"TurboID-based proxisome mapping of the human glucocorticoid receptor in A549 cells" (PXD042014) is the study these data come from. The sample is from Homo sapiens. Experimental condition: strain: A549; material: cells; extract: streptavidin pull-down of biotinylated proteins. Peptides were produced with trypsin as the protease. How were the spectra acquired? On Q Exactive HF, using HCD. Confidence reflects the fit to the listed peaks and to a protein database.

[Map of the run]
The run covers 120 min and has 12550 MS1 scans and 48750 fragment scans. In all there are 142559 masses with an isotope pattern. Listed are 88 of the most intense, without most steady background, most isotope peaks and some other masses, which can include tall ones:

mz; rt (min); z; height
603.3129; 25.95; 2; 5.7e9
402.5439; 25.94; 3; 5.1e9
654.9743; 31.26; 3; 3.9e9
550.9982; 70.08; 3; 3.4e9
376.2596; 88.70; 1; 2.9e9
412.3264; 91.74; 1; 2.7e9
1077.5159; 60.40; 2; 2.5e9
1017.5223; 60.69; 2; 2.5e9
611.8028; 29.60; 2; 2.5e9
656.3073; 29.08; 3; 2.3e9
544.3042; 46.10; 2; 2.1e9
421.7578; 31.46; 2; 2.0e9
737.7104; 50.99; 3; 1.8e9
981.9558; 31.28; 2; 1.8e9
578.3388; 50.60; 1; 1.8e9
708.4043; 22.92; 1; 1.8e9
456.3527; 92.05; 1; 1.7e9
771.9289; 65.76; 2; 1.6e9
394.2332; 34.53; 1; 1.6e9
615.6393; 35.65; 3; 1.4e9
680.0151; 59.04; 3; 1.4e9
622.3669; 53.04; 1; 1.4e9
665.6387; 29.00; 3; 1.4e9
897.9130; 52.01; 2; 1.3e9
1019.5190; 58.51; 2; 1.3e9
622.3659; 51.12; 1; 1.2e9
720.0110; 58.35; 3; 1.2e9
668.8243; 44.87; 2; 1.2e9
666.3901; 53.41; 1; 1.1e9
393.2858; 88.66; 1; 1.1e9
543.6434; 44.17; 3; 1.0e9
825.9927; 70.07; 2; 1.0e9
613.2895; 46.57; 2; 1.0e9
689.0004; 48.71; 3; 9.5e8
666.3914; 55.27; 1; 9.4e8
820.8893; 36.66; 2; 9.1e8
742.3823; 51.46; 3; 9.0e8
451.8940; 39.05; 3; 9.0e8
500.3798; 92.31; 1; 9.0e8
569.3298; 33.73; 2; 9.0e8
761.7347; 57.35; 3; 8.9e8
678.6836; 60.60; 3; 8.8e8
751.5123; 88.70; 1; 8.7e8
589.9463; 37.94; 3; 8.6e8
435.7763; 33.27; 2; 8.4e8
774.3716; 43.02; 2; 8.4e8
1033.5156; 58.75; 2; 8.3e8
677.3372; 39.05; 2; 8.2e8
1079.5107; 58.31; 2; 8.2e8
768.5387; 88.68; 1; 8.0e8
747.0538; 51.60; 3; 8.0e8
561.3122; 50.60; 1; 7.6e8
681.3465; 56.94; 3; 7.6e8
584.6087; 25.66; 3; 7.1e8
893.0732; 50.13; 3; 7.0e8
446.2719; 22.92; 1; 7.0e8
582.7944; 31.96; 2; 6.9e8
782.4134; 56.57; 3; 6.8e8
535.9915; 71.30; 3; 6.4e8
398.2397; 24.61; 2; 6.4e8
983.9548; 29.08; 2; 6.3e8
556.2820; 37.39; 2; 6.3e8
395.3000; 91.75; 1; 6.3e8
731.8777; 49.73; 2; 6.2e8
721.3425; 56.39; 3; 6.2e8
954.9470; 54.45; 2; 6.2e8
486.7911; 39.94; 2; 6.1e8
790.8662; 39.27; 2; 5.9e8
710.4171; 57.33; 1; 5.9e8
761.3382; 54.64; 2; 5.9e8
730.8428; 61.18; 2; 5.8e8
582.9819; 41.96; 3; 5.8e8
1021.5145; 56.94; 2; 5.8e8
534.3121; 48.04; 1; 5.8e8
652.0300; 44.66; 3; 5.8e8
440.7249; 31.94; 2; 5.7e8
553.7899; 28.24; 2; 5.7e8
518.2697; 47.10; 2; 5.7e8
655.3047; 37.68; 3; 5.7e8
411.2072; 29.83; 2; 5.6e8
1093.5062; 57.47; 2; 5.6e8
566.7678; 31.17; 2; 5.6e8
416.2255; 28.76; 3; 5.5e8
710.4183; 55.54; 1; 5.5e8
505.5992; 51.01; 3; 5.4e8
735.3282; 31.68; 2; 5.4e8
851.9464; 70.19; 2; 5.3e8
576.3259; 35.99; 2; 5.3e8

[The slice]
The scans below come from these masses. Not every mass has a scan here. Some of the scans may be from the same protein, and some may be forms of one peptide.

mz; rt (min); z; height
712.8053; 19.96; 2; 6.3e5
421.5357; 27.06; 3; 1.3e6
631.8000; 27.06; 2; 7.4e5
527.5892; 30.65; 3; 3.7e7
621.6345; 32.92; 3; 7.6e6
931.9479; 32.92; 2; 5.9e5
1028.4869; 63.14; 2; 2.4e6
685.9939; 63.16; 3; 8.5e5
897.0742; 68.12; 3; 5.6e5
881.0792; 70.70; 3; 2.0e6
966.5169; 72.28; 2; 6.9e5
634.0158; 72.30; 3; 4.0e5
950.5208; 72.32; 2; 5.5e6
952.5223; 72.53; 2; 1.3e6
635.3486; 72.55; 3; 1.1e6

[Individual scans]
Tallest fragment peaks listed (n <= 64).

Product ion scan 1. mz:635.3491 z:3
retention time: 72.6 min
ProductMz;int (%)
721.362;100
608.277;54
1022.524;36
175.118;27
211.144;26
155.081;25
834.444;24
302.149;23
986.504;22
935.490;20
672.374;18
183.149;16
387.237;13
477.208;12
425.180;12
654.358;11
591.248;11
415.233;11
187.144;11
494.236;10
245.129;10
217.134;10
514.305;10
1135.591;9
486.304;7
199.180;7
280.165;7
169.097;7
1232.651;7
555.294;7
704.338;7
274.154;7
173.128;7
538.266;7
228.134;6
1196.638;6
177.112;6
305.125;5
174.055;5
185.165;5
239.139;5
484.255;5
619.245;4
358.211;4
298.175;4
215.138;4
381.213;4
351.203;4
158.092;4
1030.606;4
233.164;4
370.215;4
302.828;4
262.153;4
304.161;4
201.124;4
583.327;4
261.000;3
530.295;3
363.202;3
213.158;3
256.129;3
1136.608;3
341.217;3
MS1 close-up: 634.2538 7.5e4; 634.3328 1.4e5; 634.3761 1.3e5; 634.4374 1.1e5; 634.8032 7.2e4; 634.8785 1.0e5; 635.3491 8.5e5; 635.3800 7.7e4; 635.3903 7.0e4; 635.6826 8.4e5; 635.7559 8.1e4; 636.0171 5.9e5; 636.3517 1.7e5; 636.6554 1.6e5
Explained peaks:
| m/z | ion |
|---|---|
| 175.118 | y1 +R |
| 304.161 | y2 +E |
| 494.236 | y3 +W[Trp->Kynurenin] |
| 608.277 | y4 +N |
| 721.362 | y5 +I |
| 834.444 | y6 +I |
| 935.490 | y7 +T |
| 1022.524 | y8 +S |
| 1232.651 | y10 +PL |
| 155.081 | b2 +GP |
| 302.149 | b3 +F |
| 415.233 | b4 +L |
| 514.305 | b5 +V |
| 672.374 | b7 +SA |
| 158.092 | y1-NH3 |
| 477.208 | y3-NH3 |
| 591.248 | y4-NH3 |
| 704.338 | y5-NH3 |
| 583.327 | b6-H2O |
| 654.358 | b7-H2O |
| 274.154 | a3 |
| 387.237 | a4 |
| 486.304 | a5 |
| 169.097 | int(AP) |
| 173.128 | int(LS-CO) |
| 183.149 | int(PL-CO) |
| 185.165 | int(LV-CO) |
| 187.144 | int(TI-CO) |
| 201.124 | int(LS) |
| 211.144 | int(PL) |
| 213.158 | int(LV) |
| 215.138 | int(TI) |
| 217.134 | int(PF-CO) |
| 228.134 | int(IN) |
| 245.129 | int(PF) |
| 256.129 | int(SAP) |
| 280.165 | int(PLS-H2O) |
| 298.175 | int(PLS) |
| 305.125 | int(NW[Trp->Kynurenin]) |
| 341.217 | int(IIN) |
| 358.211 | int(PFL) |
Candidate sequences:
  GPFLVSAPLSTIINW[Trp->Kynurenin]ER [very likely, 90%]
Protein: Chromodomain-helicase-DNA-binding protein 4 (CHD4, Q14839) (or a close relative)

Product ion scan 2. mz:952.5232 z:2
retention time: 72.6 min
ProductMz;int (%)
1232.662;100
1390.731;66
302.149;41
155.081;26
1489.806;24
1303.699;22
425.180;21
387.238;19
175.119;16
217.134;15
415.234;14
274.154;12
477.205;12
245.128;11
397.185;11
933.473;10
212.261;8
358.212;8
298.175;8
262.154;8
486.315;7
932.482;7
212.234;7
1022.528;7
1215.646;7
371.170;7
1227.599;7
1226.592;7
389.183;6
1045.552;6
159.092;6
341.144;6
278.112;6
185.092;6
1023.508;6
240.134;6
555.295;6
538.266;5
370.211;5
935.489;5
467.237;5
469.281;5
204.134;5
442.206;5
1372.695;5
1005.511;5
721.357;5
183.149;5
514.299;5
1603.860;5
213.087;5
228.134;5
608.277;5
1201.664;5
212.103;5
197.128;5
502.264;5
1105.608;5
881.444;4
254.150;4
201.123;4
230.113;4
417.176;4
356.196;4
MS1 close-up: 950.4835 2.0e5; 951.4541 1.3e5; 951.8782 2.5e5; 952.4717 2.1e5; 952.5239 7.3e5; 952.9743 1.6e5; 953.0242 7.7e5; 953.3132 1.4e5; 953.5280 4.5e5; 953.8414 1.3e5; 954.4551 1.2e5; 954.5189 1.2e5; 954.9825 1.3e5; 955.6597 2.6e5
The same neutral mass as scan 1, in a different charge state and at about the same time. Recurring here: scan 1's b4, b5, y1, y4, y5, y7, y8 and y10.
Explained peaks:
| m/z | ion |
|---|---|
| 175.119 | y1 +R |
| 608.277 | y4 +NW[Trp->Kynurenin]E |
| 721.357 | y5 +I |
| 935.489 | y7 +TI |
| 1022.528 | y8 +S |
| 1232.662 | y10 +PL |
| 1303.699 | y11 +A |
| 1390.731 | y12 +S |
| 1489.806 | y13 +V |
| 155.081 | b2 +GP |
| 302.149 | b3 +F |
| 415.234 | b4 +L |
| 514.299 | b5 +V |
| 477.205 | y3-NH3 |
| 1215.646 | y10-NH3 |
| 274.154 | a3 |
| 387.238 | a4 |
| 201.123 | int(LS) |
| 217.134 | int(PF-CO) |
| 228.134 | int(IN) |
| 245.128 | int(PF) |
| 298.175 | int(PLS) |
| 358.212 | int(PFL) |
| 159.092 | Imm-W |
Candidate sequences:
  GPFLVSAPLSTIINW[Trp->Kynurenin]ER [very likely, 85%]
  anything else [long shot, 15%]
Protein: Chromodomain-helicase-DNA-binding protein 4 (CHD4, Q14839) (or a close relative)

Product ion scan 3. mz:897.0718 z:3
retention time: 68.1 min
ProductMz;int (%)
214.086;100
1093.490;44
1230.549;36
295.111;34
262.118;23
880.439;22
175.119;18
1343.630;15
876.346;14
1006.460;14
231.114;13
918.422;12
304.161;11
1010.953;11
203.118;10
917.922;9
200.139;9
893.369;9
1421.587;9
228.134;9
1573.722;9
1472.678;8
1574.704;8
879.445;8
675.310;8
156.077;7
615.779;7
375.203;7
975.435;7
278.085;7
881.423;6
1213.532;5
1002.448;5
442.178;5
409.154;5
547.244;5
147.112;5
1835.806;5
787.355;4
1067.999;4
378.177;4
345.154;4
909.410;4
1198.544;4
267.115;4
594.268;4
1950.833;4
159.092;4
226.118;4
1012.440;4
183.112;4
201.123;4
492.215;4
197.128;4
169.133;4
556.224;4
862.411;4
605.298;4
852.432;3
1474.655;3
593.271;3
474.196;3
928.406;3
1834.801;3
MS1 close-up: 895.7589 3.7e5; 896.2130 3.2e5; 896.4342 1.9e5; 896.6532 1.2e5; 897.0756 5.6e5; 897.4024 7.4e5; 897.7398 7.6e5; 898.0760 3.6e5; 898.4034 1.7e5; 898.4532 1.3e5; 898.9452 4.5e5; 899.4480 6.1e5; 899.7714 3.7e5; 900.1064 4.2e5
Explained peaks:
| m/z | ion |
|---|---|
| 175.119 | y1 +R |
| 304.161 | y2 +E |
| 547.244 | y4 +NE |
| 675.310 | y5 +Q |
| 893.369 | y6 +W[Dioxidation] |
| 1006.460 | y7 +L |
| 1093.490 | y8 +S |
| 1230.549 | y9 +H |
| 615.779 | y9^2+ |
| 1343.630 | y10 +L |
| 1472.678 | y11 +E |
| 1573.722 | y12 +T |
| 917.922 | y15^2+ +GGF |
| 975.435 | y16^2+ +D |
| 1010.953 | y17^2+ +A |
| 295.111 | b2 +FM[Oxidation] |
| 442.178 | b3 +F |
| 556.224 | b4 +N |
| 876.346 | y6-NH3 |
| 1213.532 | y9-NH3 |
| 909.410 | y15-NH3^2+ |
| 1002.448 | y17-NH3^2+ |
| 231.114 | b2-CH4SO |
| 267.115 | a2 |
| 183.112 | int(SL-H2O) |
| 200.139 | int(NI-CO) |
| 201.123 | int(SL) |
| 228.134 | int(NI) |
| 262.118 | int(FN) |
| 375.203 | int(FNI) |
| 409.154 | int(M[Oxidation]FN) |
| 159.092 | Imm-W |
| 918.422 | y15^2+ M+1 |
Candidate sequences:
  FM[Oxidation]FNIADGGFTELHSLW[Dioxidation]QNEER [very likely, 90%]
Protein: Chromodomain-helicase-DNA-binding protein 4 (CHD4, Q14839)

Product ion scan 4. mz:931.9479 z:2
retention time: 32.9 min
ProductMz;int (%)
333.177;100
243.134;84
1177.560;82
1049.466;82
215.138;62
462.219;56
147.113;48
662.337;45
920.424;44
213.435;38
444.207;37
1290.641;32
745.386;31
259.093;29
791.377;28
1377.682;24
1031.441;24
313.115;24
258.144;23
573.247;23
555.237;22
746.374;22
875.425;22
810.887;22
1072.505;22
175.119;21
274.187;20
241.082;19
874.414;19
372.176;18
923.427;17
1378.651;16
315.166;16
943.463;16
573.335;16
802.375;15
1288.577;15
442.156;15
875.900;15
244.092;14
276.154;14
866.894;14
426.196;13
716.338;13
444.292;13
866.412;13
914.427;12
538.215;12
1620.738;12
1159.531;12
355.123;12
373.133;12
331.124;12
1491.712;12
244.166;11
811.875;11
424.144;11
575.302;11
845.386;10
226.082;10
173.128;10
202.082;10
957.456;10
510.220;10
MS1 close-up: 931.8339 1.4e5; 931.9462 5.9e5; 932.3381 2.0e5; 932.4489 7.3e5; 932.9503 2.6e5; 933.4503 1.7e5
Explained peaks:
| m/z | ion |
|---|---|
| 147.113 | y1 +K |
| 276.154 | y2 +E |
| 333.177 | y3 +G |
| 462.219 | y4 +E |
| 575.302 | y5 +I |
| 662.337 | y6 +S |
| 791.377 | y7 +E |
| 920.424 | y8 +E |
| 1049.466 | y9 +E |
| 1177.560 | y10 +K |
| 1290.641 | y11 +L |
| 1377.682 | y12 +S |
| 1491.712 | y13 +N |
| 746.374 | y13^2+ |
| 1620.738 | y14 +E |
| 810.887 | y14^2+ |
| 243.134 | b2 +IE |
| 372.176 | b3 +E |
| 573.247 | b5 +NS |
| 943.463 | b8 +LKE |
| 1072.505 | b9 +E |
| 1288.577 | b11 +ES |
| 258.144 | y2-H2O |
| 315.166 | y3-H2O |
| 444.207 | y4-H2O |
| 1031.441 | y9-H2O |
| 1159.531 | y10-H2O |
| 802.375 | y14-NH3^2+ |
| 866.412 | y15-H2O^2+ |
| 866.894 | y15-NH3^2+ |
| 555.237 | b5-H2O |
| 215.138 | a2 |
| 923.427 | precursor-NH3^2+ |
| 202.082 | int(NS) |
| 226.082 | int(EN-H2O) |
| 241.082 | int(EE-H2O) |
| 244.092 | int(EN) |
| 259.093 | int(EE) |
| 313.115 | int(ENS-H2O) |
| 331.124 | int(ENS) |
| 355.123 | int(EEN-H2O) |
| 373.133 | int(EEN) |
Candidate sequences:
  IEENSLKEEESIEGEK [near certain, 99%]
Protein: Chromodomain-helicase-DNA-binding protein 4 (CHD4, Q14839)

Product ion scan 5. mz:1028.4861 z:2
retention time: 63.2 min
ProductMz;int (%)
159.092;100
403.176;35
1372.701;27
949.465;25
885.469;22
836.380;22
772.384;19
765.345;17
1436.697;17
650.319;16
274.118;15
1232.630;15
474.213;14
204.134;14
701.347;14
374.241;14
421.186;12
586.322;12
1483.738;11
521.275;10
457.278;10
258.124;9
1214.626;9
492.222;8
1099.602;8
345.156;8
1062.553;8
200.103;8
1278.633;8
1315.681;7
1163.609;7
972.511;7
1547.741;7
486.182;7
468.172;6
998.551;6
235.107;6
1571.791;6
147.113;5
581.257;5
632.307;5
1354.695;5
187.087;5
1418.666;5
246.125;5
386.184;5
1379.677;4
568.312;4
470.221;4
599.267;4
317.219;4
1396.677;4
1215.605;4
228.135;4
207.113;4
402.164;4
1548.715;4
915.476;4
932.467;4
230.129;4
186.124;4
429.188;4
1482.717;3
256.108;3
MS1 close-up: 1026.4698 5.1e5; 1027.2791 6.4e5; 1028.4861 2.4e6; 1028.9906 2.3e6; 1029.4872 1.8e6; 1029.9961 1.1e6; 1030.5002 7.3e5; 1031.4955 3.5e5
Explained peaks:
| m/z | ion |
|---|---|
| 147.113 | y1 +K |
| 204.134 | y2 +G |
| 317.219 | y3 +L |
| 374.241 | y4 +G |
| 521.275 | y5 +M[Oxidation] |
| 650.319 | y6 +E |
| 765.345 | y7 +D |
| 836.380 | y8 +A |
| 949.465 | y9 +L |
| 1062.553 | y10 +I |
| 1163.609 | y11 +T |
| 1278.633 | y12 +D |
| 1379.677 | y13 +T |
| 1436.697 | y14 +G |
| 235.107 | b2 +FS |
| 421.186 | b3 +W |
| 492.222 | b4 +A |
| 186.124 | y2-H2O |
| 457.278 | y5-CH4SO |
| 586.322 | y6-CH4SO |
| 632.307 | y6-H2O |
| 701.347 | y7-CH4SO |
| 772.384 | y8-CH4SO |
| 885.469 | y9-CH4SO |
| 998.551 | y10-CH4SO |
| 1099.602 | y11-CH4SO |
| 1214.626 | y12-CH4SO |
| 1315.681 | y13-CH4SO |
| 1372.701 | y14-CH4SO |
| 1547.741 | y15-NH3 |
| 1571.791 | y16-CH4SO |
| 403.176 | b3-H2O |
| 474.213 | b4-H2O |
| 207.113 | a2 |
| 200.103 | int(AQ) |
| 228.135 | int(GLG) |
| 230.129 | int(WA-CO) |
| 246.125 | int(SW-CO) |
| 256.108 | int(SW-H2O) |
| 258.124 | int(WA) |
| 274.118 | int(SW) |
| 345.156 | int(SWA) |
| 386.184 | int(WAQ) |
| 402.164 | int(QGTD) |
| 159.092 | Imm-W |
Candidate sequences:
  FSWAQGTDTILADEM[Oxidation]GLGK [near certain, 99%]
Protein: Chromodomain-helicase-DNA-binding protein 4 (CHD4, Q14839) (or a close relative)

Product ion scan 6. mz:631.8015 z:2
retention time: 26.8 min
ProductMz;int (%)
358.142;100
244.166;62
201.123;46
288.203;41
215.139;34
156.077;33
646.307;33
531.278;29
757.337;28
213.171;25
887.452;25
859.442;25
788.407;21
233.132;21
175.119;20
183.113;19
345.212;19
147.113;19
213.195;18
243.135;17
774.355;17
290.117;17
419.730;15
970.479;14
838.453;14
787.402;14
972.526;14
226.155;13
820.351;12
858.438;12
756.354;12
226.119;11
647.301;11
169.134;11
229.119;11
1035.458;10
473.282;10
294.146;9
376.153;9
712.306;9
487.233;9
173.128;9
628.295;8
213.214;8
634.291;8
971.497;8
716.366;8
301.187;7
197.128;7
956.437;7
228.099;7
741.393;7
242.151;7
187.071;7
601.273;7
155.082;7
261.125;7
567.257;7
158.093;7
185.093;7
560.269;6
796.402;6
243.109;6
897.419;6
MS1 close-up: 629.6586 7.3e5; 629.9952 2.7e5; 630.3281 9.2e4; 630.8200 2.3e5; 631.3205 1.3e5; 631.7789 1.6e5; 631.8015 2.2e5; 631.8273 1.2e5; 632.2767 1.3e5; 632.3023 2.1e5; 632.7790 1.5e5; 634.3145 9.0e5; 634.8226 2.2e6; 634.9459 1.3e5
Explained peaks:
| m/z | ion |
|---|---|
| 147.113 | y1 +K |
| 244.166 | y2 +P |
| 345.212 | y3 +T |
| 531.278 | y5 +GE |
| 646.307 | y6 +N[Deamidated] |
| 774.355 | y7 +Q |
| 887.452 | y8 +L |
| 229.119 | b2 +EV |
| 376.153 | b3 +M[Oxidation] |
| 226.155 | y2-H2O |
| 628.295 | y6-H2O |
| 756.354 | y7-H2O |
| 757.337 | y7-NH3 |
| 970.479 | y9-CH4SO |
| 358.142 | b3-H2O |
| 201.123 | a2 |
Candidate sequences:
  EVM[Oxidation]LQN[Deamidated]GETPK [near certain, 99%]
Protein: Chromodomain-helicase-DNA-binding protein 4 (CHD4, Q14839)

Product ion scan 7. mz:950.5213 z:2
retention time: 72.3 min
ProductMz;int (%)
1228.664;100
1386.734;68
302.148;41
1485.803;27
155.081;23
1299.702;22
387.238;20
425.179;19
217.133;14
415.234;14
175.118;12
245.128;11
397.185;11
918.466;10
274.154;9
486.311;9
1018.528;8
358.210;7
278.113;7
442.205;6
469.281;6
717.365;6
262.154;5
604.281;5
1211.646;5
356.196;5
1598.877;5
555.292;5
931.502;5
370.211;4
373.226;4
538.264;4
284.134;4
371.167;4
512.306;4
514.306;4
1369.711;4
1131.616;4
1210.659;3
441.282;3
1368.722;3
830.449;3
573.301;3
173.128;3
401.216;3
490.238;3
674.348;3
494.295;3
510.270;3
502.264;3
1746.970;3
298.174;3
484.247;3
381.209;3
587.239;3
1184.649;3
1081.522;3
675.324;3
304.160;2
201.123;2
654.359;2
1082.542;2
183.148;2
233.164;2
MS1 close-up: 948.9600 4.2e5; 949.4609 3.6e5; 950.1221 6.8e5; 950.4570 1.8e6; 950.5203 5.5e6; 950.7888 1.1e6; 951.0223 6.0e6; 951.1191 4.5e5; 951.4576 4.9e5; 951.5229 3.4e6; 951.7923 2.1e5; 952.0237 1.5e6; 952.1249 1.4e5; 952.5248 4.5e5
Relative to scan 1, this peptide measures about 4.00 Da lighter. The peaks in common include scan 1's b2, b3, b4, b5, y1 and y2. Shifted by that mass: scan 1's y3 to 490.238, y4 to 604.281, y5 to 717.365, y6 to 830.449, y7 to 931.502.
Explained peaks:
| m/z | ion |
|---|---|
| 175.118 | y1 +R |
| 304.160 | y2 +E |
| 490.238 | y3 +W |
| 604.281 | y4 +N |
| 717.365 | y5 +I |
| 830.449 | y6 +I |
| 931.502 | y7 +T |
| 1018.528 | y8 +S |
| 1131.616 | y9 +L |
| 1228.664 | y10 +P |
| 1299.702 | y11 +A |
| 1386.734 | y12 +S |
| 1485.803 | y13 +V |
| 1598.877 | y14 +L |
| 155.081 | b2 +GP |
| 302.148 | b3 +F |
| 415.234 | b4 +L |
| 514.306 | b5 +V |
| 1210.659 | y10-H2O |
| 1211.646 | y10-NH3 |
| 1368.722 | y12-H2O |
| 1369.711 | y12-NH3 |
| 654.359 | b7-H2O |
| 274.154 | a3 |
| 387.238 | a4 |
| 173.128 | int(LS-CO) |
| 201.123 | int(LS) |
| 217.133 | int(PF-CO) |
| 245.128 | int(PF) |
| 298.174 | int(PLS) |
| 358.210 | int(PFL) |
| 512.306 | int(PLSTI) |
Candidate sequences:
  GPFLVSAPLSTIINWER [near certain, 99%]
Protein: Chromodomain-helicase-DNA-binding protein 4 (CHD4, Q14839) (or a close relative)

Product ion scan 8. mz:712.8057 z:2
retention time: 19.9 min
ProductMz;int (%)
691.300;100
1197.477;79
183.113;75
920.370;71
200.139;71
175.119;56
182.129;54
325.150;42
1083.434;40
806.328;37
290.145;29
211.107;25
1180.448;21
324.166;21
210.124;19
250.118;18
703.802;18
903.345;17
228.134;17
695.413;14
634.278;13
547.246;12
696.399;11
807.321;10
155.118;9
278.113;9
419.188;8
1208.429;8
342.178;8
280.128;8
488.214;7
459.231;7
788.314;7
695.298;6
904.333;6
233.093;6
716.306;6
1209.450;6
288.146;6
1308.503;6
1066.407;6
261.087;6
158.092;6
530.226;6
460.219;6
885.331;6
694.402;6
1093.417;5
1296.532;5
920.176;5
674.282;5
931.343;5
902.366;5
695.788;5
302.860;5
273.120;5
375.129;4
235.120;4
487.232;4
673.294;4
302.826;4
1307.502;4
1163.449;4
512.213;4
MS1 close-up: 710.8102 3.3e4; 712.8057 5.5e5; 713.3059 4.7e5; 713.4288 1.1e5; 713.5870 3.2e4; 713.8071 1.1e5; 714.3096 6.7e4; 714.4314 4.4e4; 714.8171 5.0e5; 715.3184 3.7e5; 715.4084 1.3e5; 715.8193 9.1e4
Explained peaks:
| m/z | ion |
|---|---|
| 175.119 | y1 +R |
| 290.145 | y2 +D |
| 419.188 | y3 +E |
| 547.246 | y4 +Q |
| 634.278 | y5 +S |
| 691.300 | y6 +G |
| 806.328 | y7 +D |
| 920.370 | y8 +N |
| 1083.434 | y9 +Y |
| 1197.477 | y10 +N |
| 228.134 | b2 +QV |
| 342.178 | b3 +N |
| 158.092 | y1-NH3 |
| 273.120 | y2-NH3 |
| 530.226 | y4-NH3 |
| 673.294 | y6-H2O |
| 788.314 | y7-H2O |
| 902.366 | y8-H2O |
| 903.345 | y8-NH3 |
| 1066.407 | y9-NH3 |
| 1180.448 | y10-NH3 |
| 210.124 | b2-H2O |
| 211.107 | b2-NH3 |
| 324.166 | b3-H2O |
| 325.150 | b3-NH3 |
| 487.232 | b4-H2O |
| 488.214 | b4-NH3 |
| 716.306 | b6-H2O |
| 200.139 | a2 |
| 703.802 | precursor-H2O^2+ |
| 250.118 | int(NY-CO) |
| 278.113 | int(NY) |
Candidate sequences:
  QVNYNDGSQEDR [near certain, 99%]
Protein: Chromodomain-helicase-DNA-binding protein 4 (CHD4, Q14839)

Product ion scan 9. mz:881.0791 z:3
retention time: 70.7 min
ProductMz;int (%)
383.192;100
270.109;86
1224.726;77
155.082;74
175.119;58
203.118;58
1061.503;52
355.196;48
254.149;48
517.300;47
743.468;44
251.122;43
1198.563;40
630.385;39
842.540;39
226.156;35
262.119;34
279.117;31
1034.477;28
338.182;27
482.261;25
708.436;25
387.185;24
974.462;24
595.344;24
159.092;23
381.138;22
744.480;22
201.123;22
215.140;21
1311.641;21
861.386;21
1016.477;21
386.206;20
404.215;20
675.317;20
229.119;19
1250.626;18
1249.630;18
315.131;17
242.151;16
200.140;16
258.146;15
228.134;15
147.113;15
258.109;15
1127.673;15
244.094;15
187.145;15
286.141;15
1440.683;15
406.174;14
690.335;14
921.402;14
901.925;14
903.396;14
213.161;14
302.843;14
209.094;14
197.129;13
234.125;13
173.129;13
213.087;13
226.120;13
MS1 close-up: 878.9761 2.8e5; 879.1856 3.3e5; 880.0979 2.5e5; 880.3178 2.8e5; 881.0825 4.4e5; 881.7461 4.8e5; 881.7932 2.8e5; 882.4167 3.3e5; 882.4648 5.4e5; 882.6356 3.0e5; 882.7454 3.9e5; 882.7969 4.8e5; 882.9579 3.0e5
Explained peaks:
| m/z | ion |
|---|---|
| 175.119 | y1 +R |
| 861.386 | y6 |
| 974.462 | y7 +L |
| 1061.503 | y8 +S |
| 1198.563 | y9 +H |
| 1311.641 | y10 +L |
| 1440.683 | y11 +E |
| 901.925 | y15^2+ |
| 279.117 | b2 +FM |
| 251.122 | a2 |
| 244.094 | int(ADG) |
| 262.119 | int(GGF) |
| 338.182 | int(LHS) |
| 159.092 | Imm-W |
Candidate sequences:
  FMFNIADGGFTELHSLWQNEER [very likely, 90%]
Protein: Chromodomain-helicase-DNA-binding protein 4 (CHD4, Q14839)

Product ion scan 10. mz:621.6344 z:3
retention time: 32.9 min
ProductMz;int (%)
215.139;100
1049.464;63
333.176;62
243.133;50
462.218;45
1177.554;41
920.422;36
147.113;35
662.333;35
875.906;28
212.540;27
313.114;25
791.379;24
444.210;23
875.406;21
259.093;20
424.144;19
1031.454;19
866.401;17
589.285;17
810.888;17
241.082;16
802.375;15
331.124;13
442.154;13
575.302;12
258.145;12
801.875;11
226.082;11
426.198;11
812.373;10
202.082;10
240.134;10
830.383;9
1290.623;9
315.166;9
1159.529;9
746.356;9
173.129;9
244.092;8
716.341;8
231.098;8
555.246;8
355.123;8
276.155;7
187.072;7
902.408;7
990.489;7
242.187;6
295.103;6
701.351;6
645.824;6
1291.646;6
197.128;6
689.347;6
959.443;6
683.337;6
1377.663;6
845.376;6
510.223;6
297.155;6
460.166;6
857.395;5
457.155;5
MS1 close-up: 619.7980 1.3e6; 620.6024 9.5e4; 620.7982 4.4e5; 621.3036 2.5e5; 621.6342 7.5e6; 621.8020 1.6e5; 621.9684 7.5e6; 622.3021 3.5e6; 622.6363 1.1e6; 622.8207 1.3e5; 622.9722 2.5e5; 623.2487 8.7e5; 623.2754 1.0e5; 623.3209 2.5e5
The same neutral mass as scan 4, at another charge and at about the same time. The peaks in common include scan 4's y6, y7, y8, y9, y10, y11, y12 and y14^2+.
Explained peaks:
| m/z | ion |
|---|---|
| 147.113 | y1 +K |
| 276.155 | y2 +E |
| 333.176 | y3 +G |
| 462.218 | y4 +E |
| 575.302 | y5 +I |
| 662.333 | y6 +S |
| 791.379 | y7 +E |
| 920.422 | y8 +E |
| 1049.464 | y9 +E |
| 1177.554 | y10 +K |
| 589.285 | y10^2+ |
| 1290.623 | y11 +L |
| 645.824 | y11^2+ |
| 1377.663 | y12 +S |
| 689.347 | y12^2+ |
| 746.356 | y13^2+ +N |
| 810.888 | y14^2+ +E |
| 875.406 | y15^2+ +E |
| 243.133 | b2 +IE |
| 701.351 | b12^2+ |
| 258.145 | y2-H2O |
| 315.166 | y3-H2O |
| 444.210 | y4-H2O |
| 902.408 | y8-H2O |
| 1031.454 | y9-H2O |
| 1159.529 | y10-H2O |
| 801.875 | y14-H2O^2+ |
| 802.375 | y14-NH3^2+ |
| 866.401 | y15-H2O^2+ |
| 555.246 | b5-H2O |
| 215.139 | a2 |
| 187.072 | int(EG) |
| 202.082 | int(NS) |
| 226.082 | int(EN-H2O) |
| 231.098 | int(EE-CO) |
| 241.082 | int(EE-H2O) |
| 242.187 | int(LK) |
| 244.092 | int(EN) |
| 259.093 | int(EE) |
| 313.114 | int(ENS-H2O) |
| 331.124 | int(ENS) |
| 460.166 | int(EENS) |
| 875.906 | y15^2+ M+1 |
Candidate sequences:
  IEENSLKEEESIEGEK [near certain, 99%]
Protein: Chromodomain-helicase-DNA-binding protein 4 (CHD4, Q14839)

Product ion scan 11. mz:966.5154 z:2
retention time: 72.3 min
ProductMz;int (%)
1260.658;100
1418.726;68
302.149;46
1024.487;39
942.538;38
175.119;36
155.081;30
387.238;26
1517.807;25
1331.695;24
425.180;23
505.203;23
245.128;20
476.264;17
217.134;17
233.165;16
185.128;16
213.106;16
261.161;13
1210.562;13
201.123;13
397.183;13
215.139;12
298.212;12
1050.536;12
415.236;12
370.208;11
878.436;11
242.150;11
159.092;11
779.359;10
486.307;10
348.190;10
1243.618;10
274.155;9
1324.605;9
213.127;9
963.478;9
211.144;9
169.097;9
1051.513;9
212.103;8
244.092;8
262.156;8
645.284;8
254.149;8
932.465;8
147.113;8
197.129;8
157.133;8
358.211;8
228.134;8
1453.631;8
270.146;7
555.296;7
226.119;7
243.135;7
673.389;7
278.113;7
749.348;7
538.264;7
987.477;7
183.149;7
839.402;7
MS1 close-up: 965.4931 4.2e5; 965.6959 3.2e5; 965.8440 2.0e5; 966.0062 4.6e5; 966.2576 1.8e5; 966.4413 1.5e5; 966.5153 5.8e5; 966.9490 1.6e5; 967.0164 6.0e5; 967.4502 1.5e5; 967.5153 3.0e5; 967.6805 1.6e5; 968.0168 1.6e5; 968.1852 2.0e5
Relative to scan 7, this peptide measures about 31.99 Da heavier. Shared peaks include scan 7's b2, b3, b4 and y1. Shifted by that mass: that scan's y5 to 749.348, y7 to 963.478, y10 to 1260.658, y11 to 1331.695, y12 to 1418.726.
Explained peaks:
| m/z | ion |
|---|---|
| 175.119 | y1 +R |
| 749.348 | y5 |
| 963.478 | y7 +TI |
| 1260.658 | y10 +PLS |
| 1331.695 | y11 +A |
| 1418.726 | y12 +S |
| 1517.807 | y13 +V |
| 155.081 | b2 +GP |
| 302.149 | b3 +F |
| 415.236 | b4 +L |
| 505.203 | y3-NH3 |
| 1243.618 | y10-NH3 |
| 274.155 | a3 |
| 387.238 | a4 |
| 169.097 | int(AP) |
| 183.149 | int(PL-CO) |
| 197.129 | int(TI-H2O) |
| 201.123 | int(LS) |
| 211.144 | int(PL) |
| 215.139 | int(TI) |
| 217.134 | int(PF-CO) |
| 228.134 | int(IN) |
| 233.165 | int(FL-CO) |
| 245.128 | int(PF) |
| 261.161 | int(FL) |
| 358.211 | int(PFL) |
| 159.092 | Imm-W |
Candidate sequences:
  GPFLVSAPLSTIINW[Dioxidation]ER [very likely, 85%]
  anything else [long shot, 15%]
Protein: Chromodomain-helicase-DNA-binding protein 4 (CHD4, Q14839) (or a close relative)

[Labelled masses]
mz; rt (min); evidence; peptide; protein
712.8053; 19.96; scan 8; QVNYNDGSQEDR; CHD4
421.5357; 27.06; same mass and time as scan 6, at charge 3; EVM[Oxidation]LQN[Deamidated]GETPK; CHD4
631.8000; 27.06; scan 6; EVM[Oxidation]LQN[Deamidated]GETPK; CHD4
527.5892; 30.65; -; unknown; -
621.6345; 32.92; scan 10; IEENSLKEEESIEGEK; CHD4
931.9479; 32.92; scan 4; IEENSLKEEESIEGEK; CHD4
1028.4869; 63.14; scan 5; FSWAQGTDTILADEM[Oxidation]GLGK; CHD4 (or a close relative)
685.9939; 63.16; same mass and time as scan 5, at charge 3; FSWAQGTDTILADEM[Oxidation]GLGK; CHD4 (or a close relative)
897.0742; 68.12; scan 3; FM[Oxidation]FNIADGGFTELHSLW[Dioxidation]QNEER; CHD4
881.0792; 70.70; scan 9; FMFNIADGGFTELHSLWQNEER; CHD4
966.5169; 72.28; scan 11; GPFLVSAPLSTIINW[Dioxidation]ER; CHD4 (or a close relative)
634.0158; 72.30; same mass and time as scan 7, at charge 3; GPFLVSAPLSTIINWER; CHD4 (or a close relative)
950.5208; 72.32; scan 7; GPFLVSAPLSTIINWER; CHD4 (or a close relative)
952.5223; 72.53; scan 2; GPFLVSAPLSTIINW[Trp->Kynurenin]ER; CHD4 (or a close relative)
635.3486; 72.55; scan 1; GPFLVSAPLSTIINW[Trp->Kynurenin]ER; CHD4 (or a close relative)

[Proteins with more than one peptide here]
- Scans 1, 2, 3, 4, 5, 6, 7, 8, 9, 10 and 11: 6 peptides of Chromodomain-helicase-DNA-binding protein 4 (CHD4, Q14839). These scans cover residues 739-757, 776-792, 1342-1353, 1566-1581, 1671-1681 and 1696-1717 of its 1912 residues. 2 of the peptides could also come from a close relative.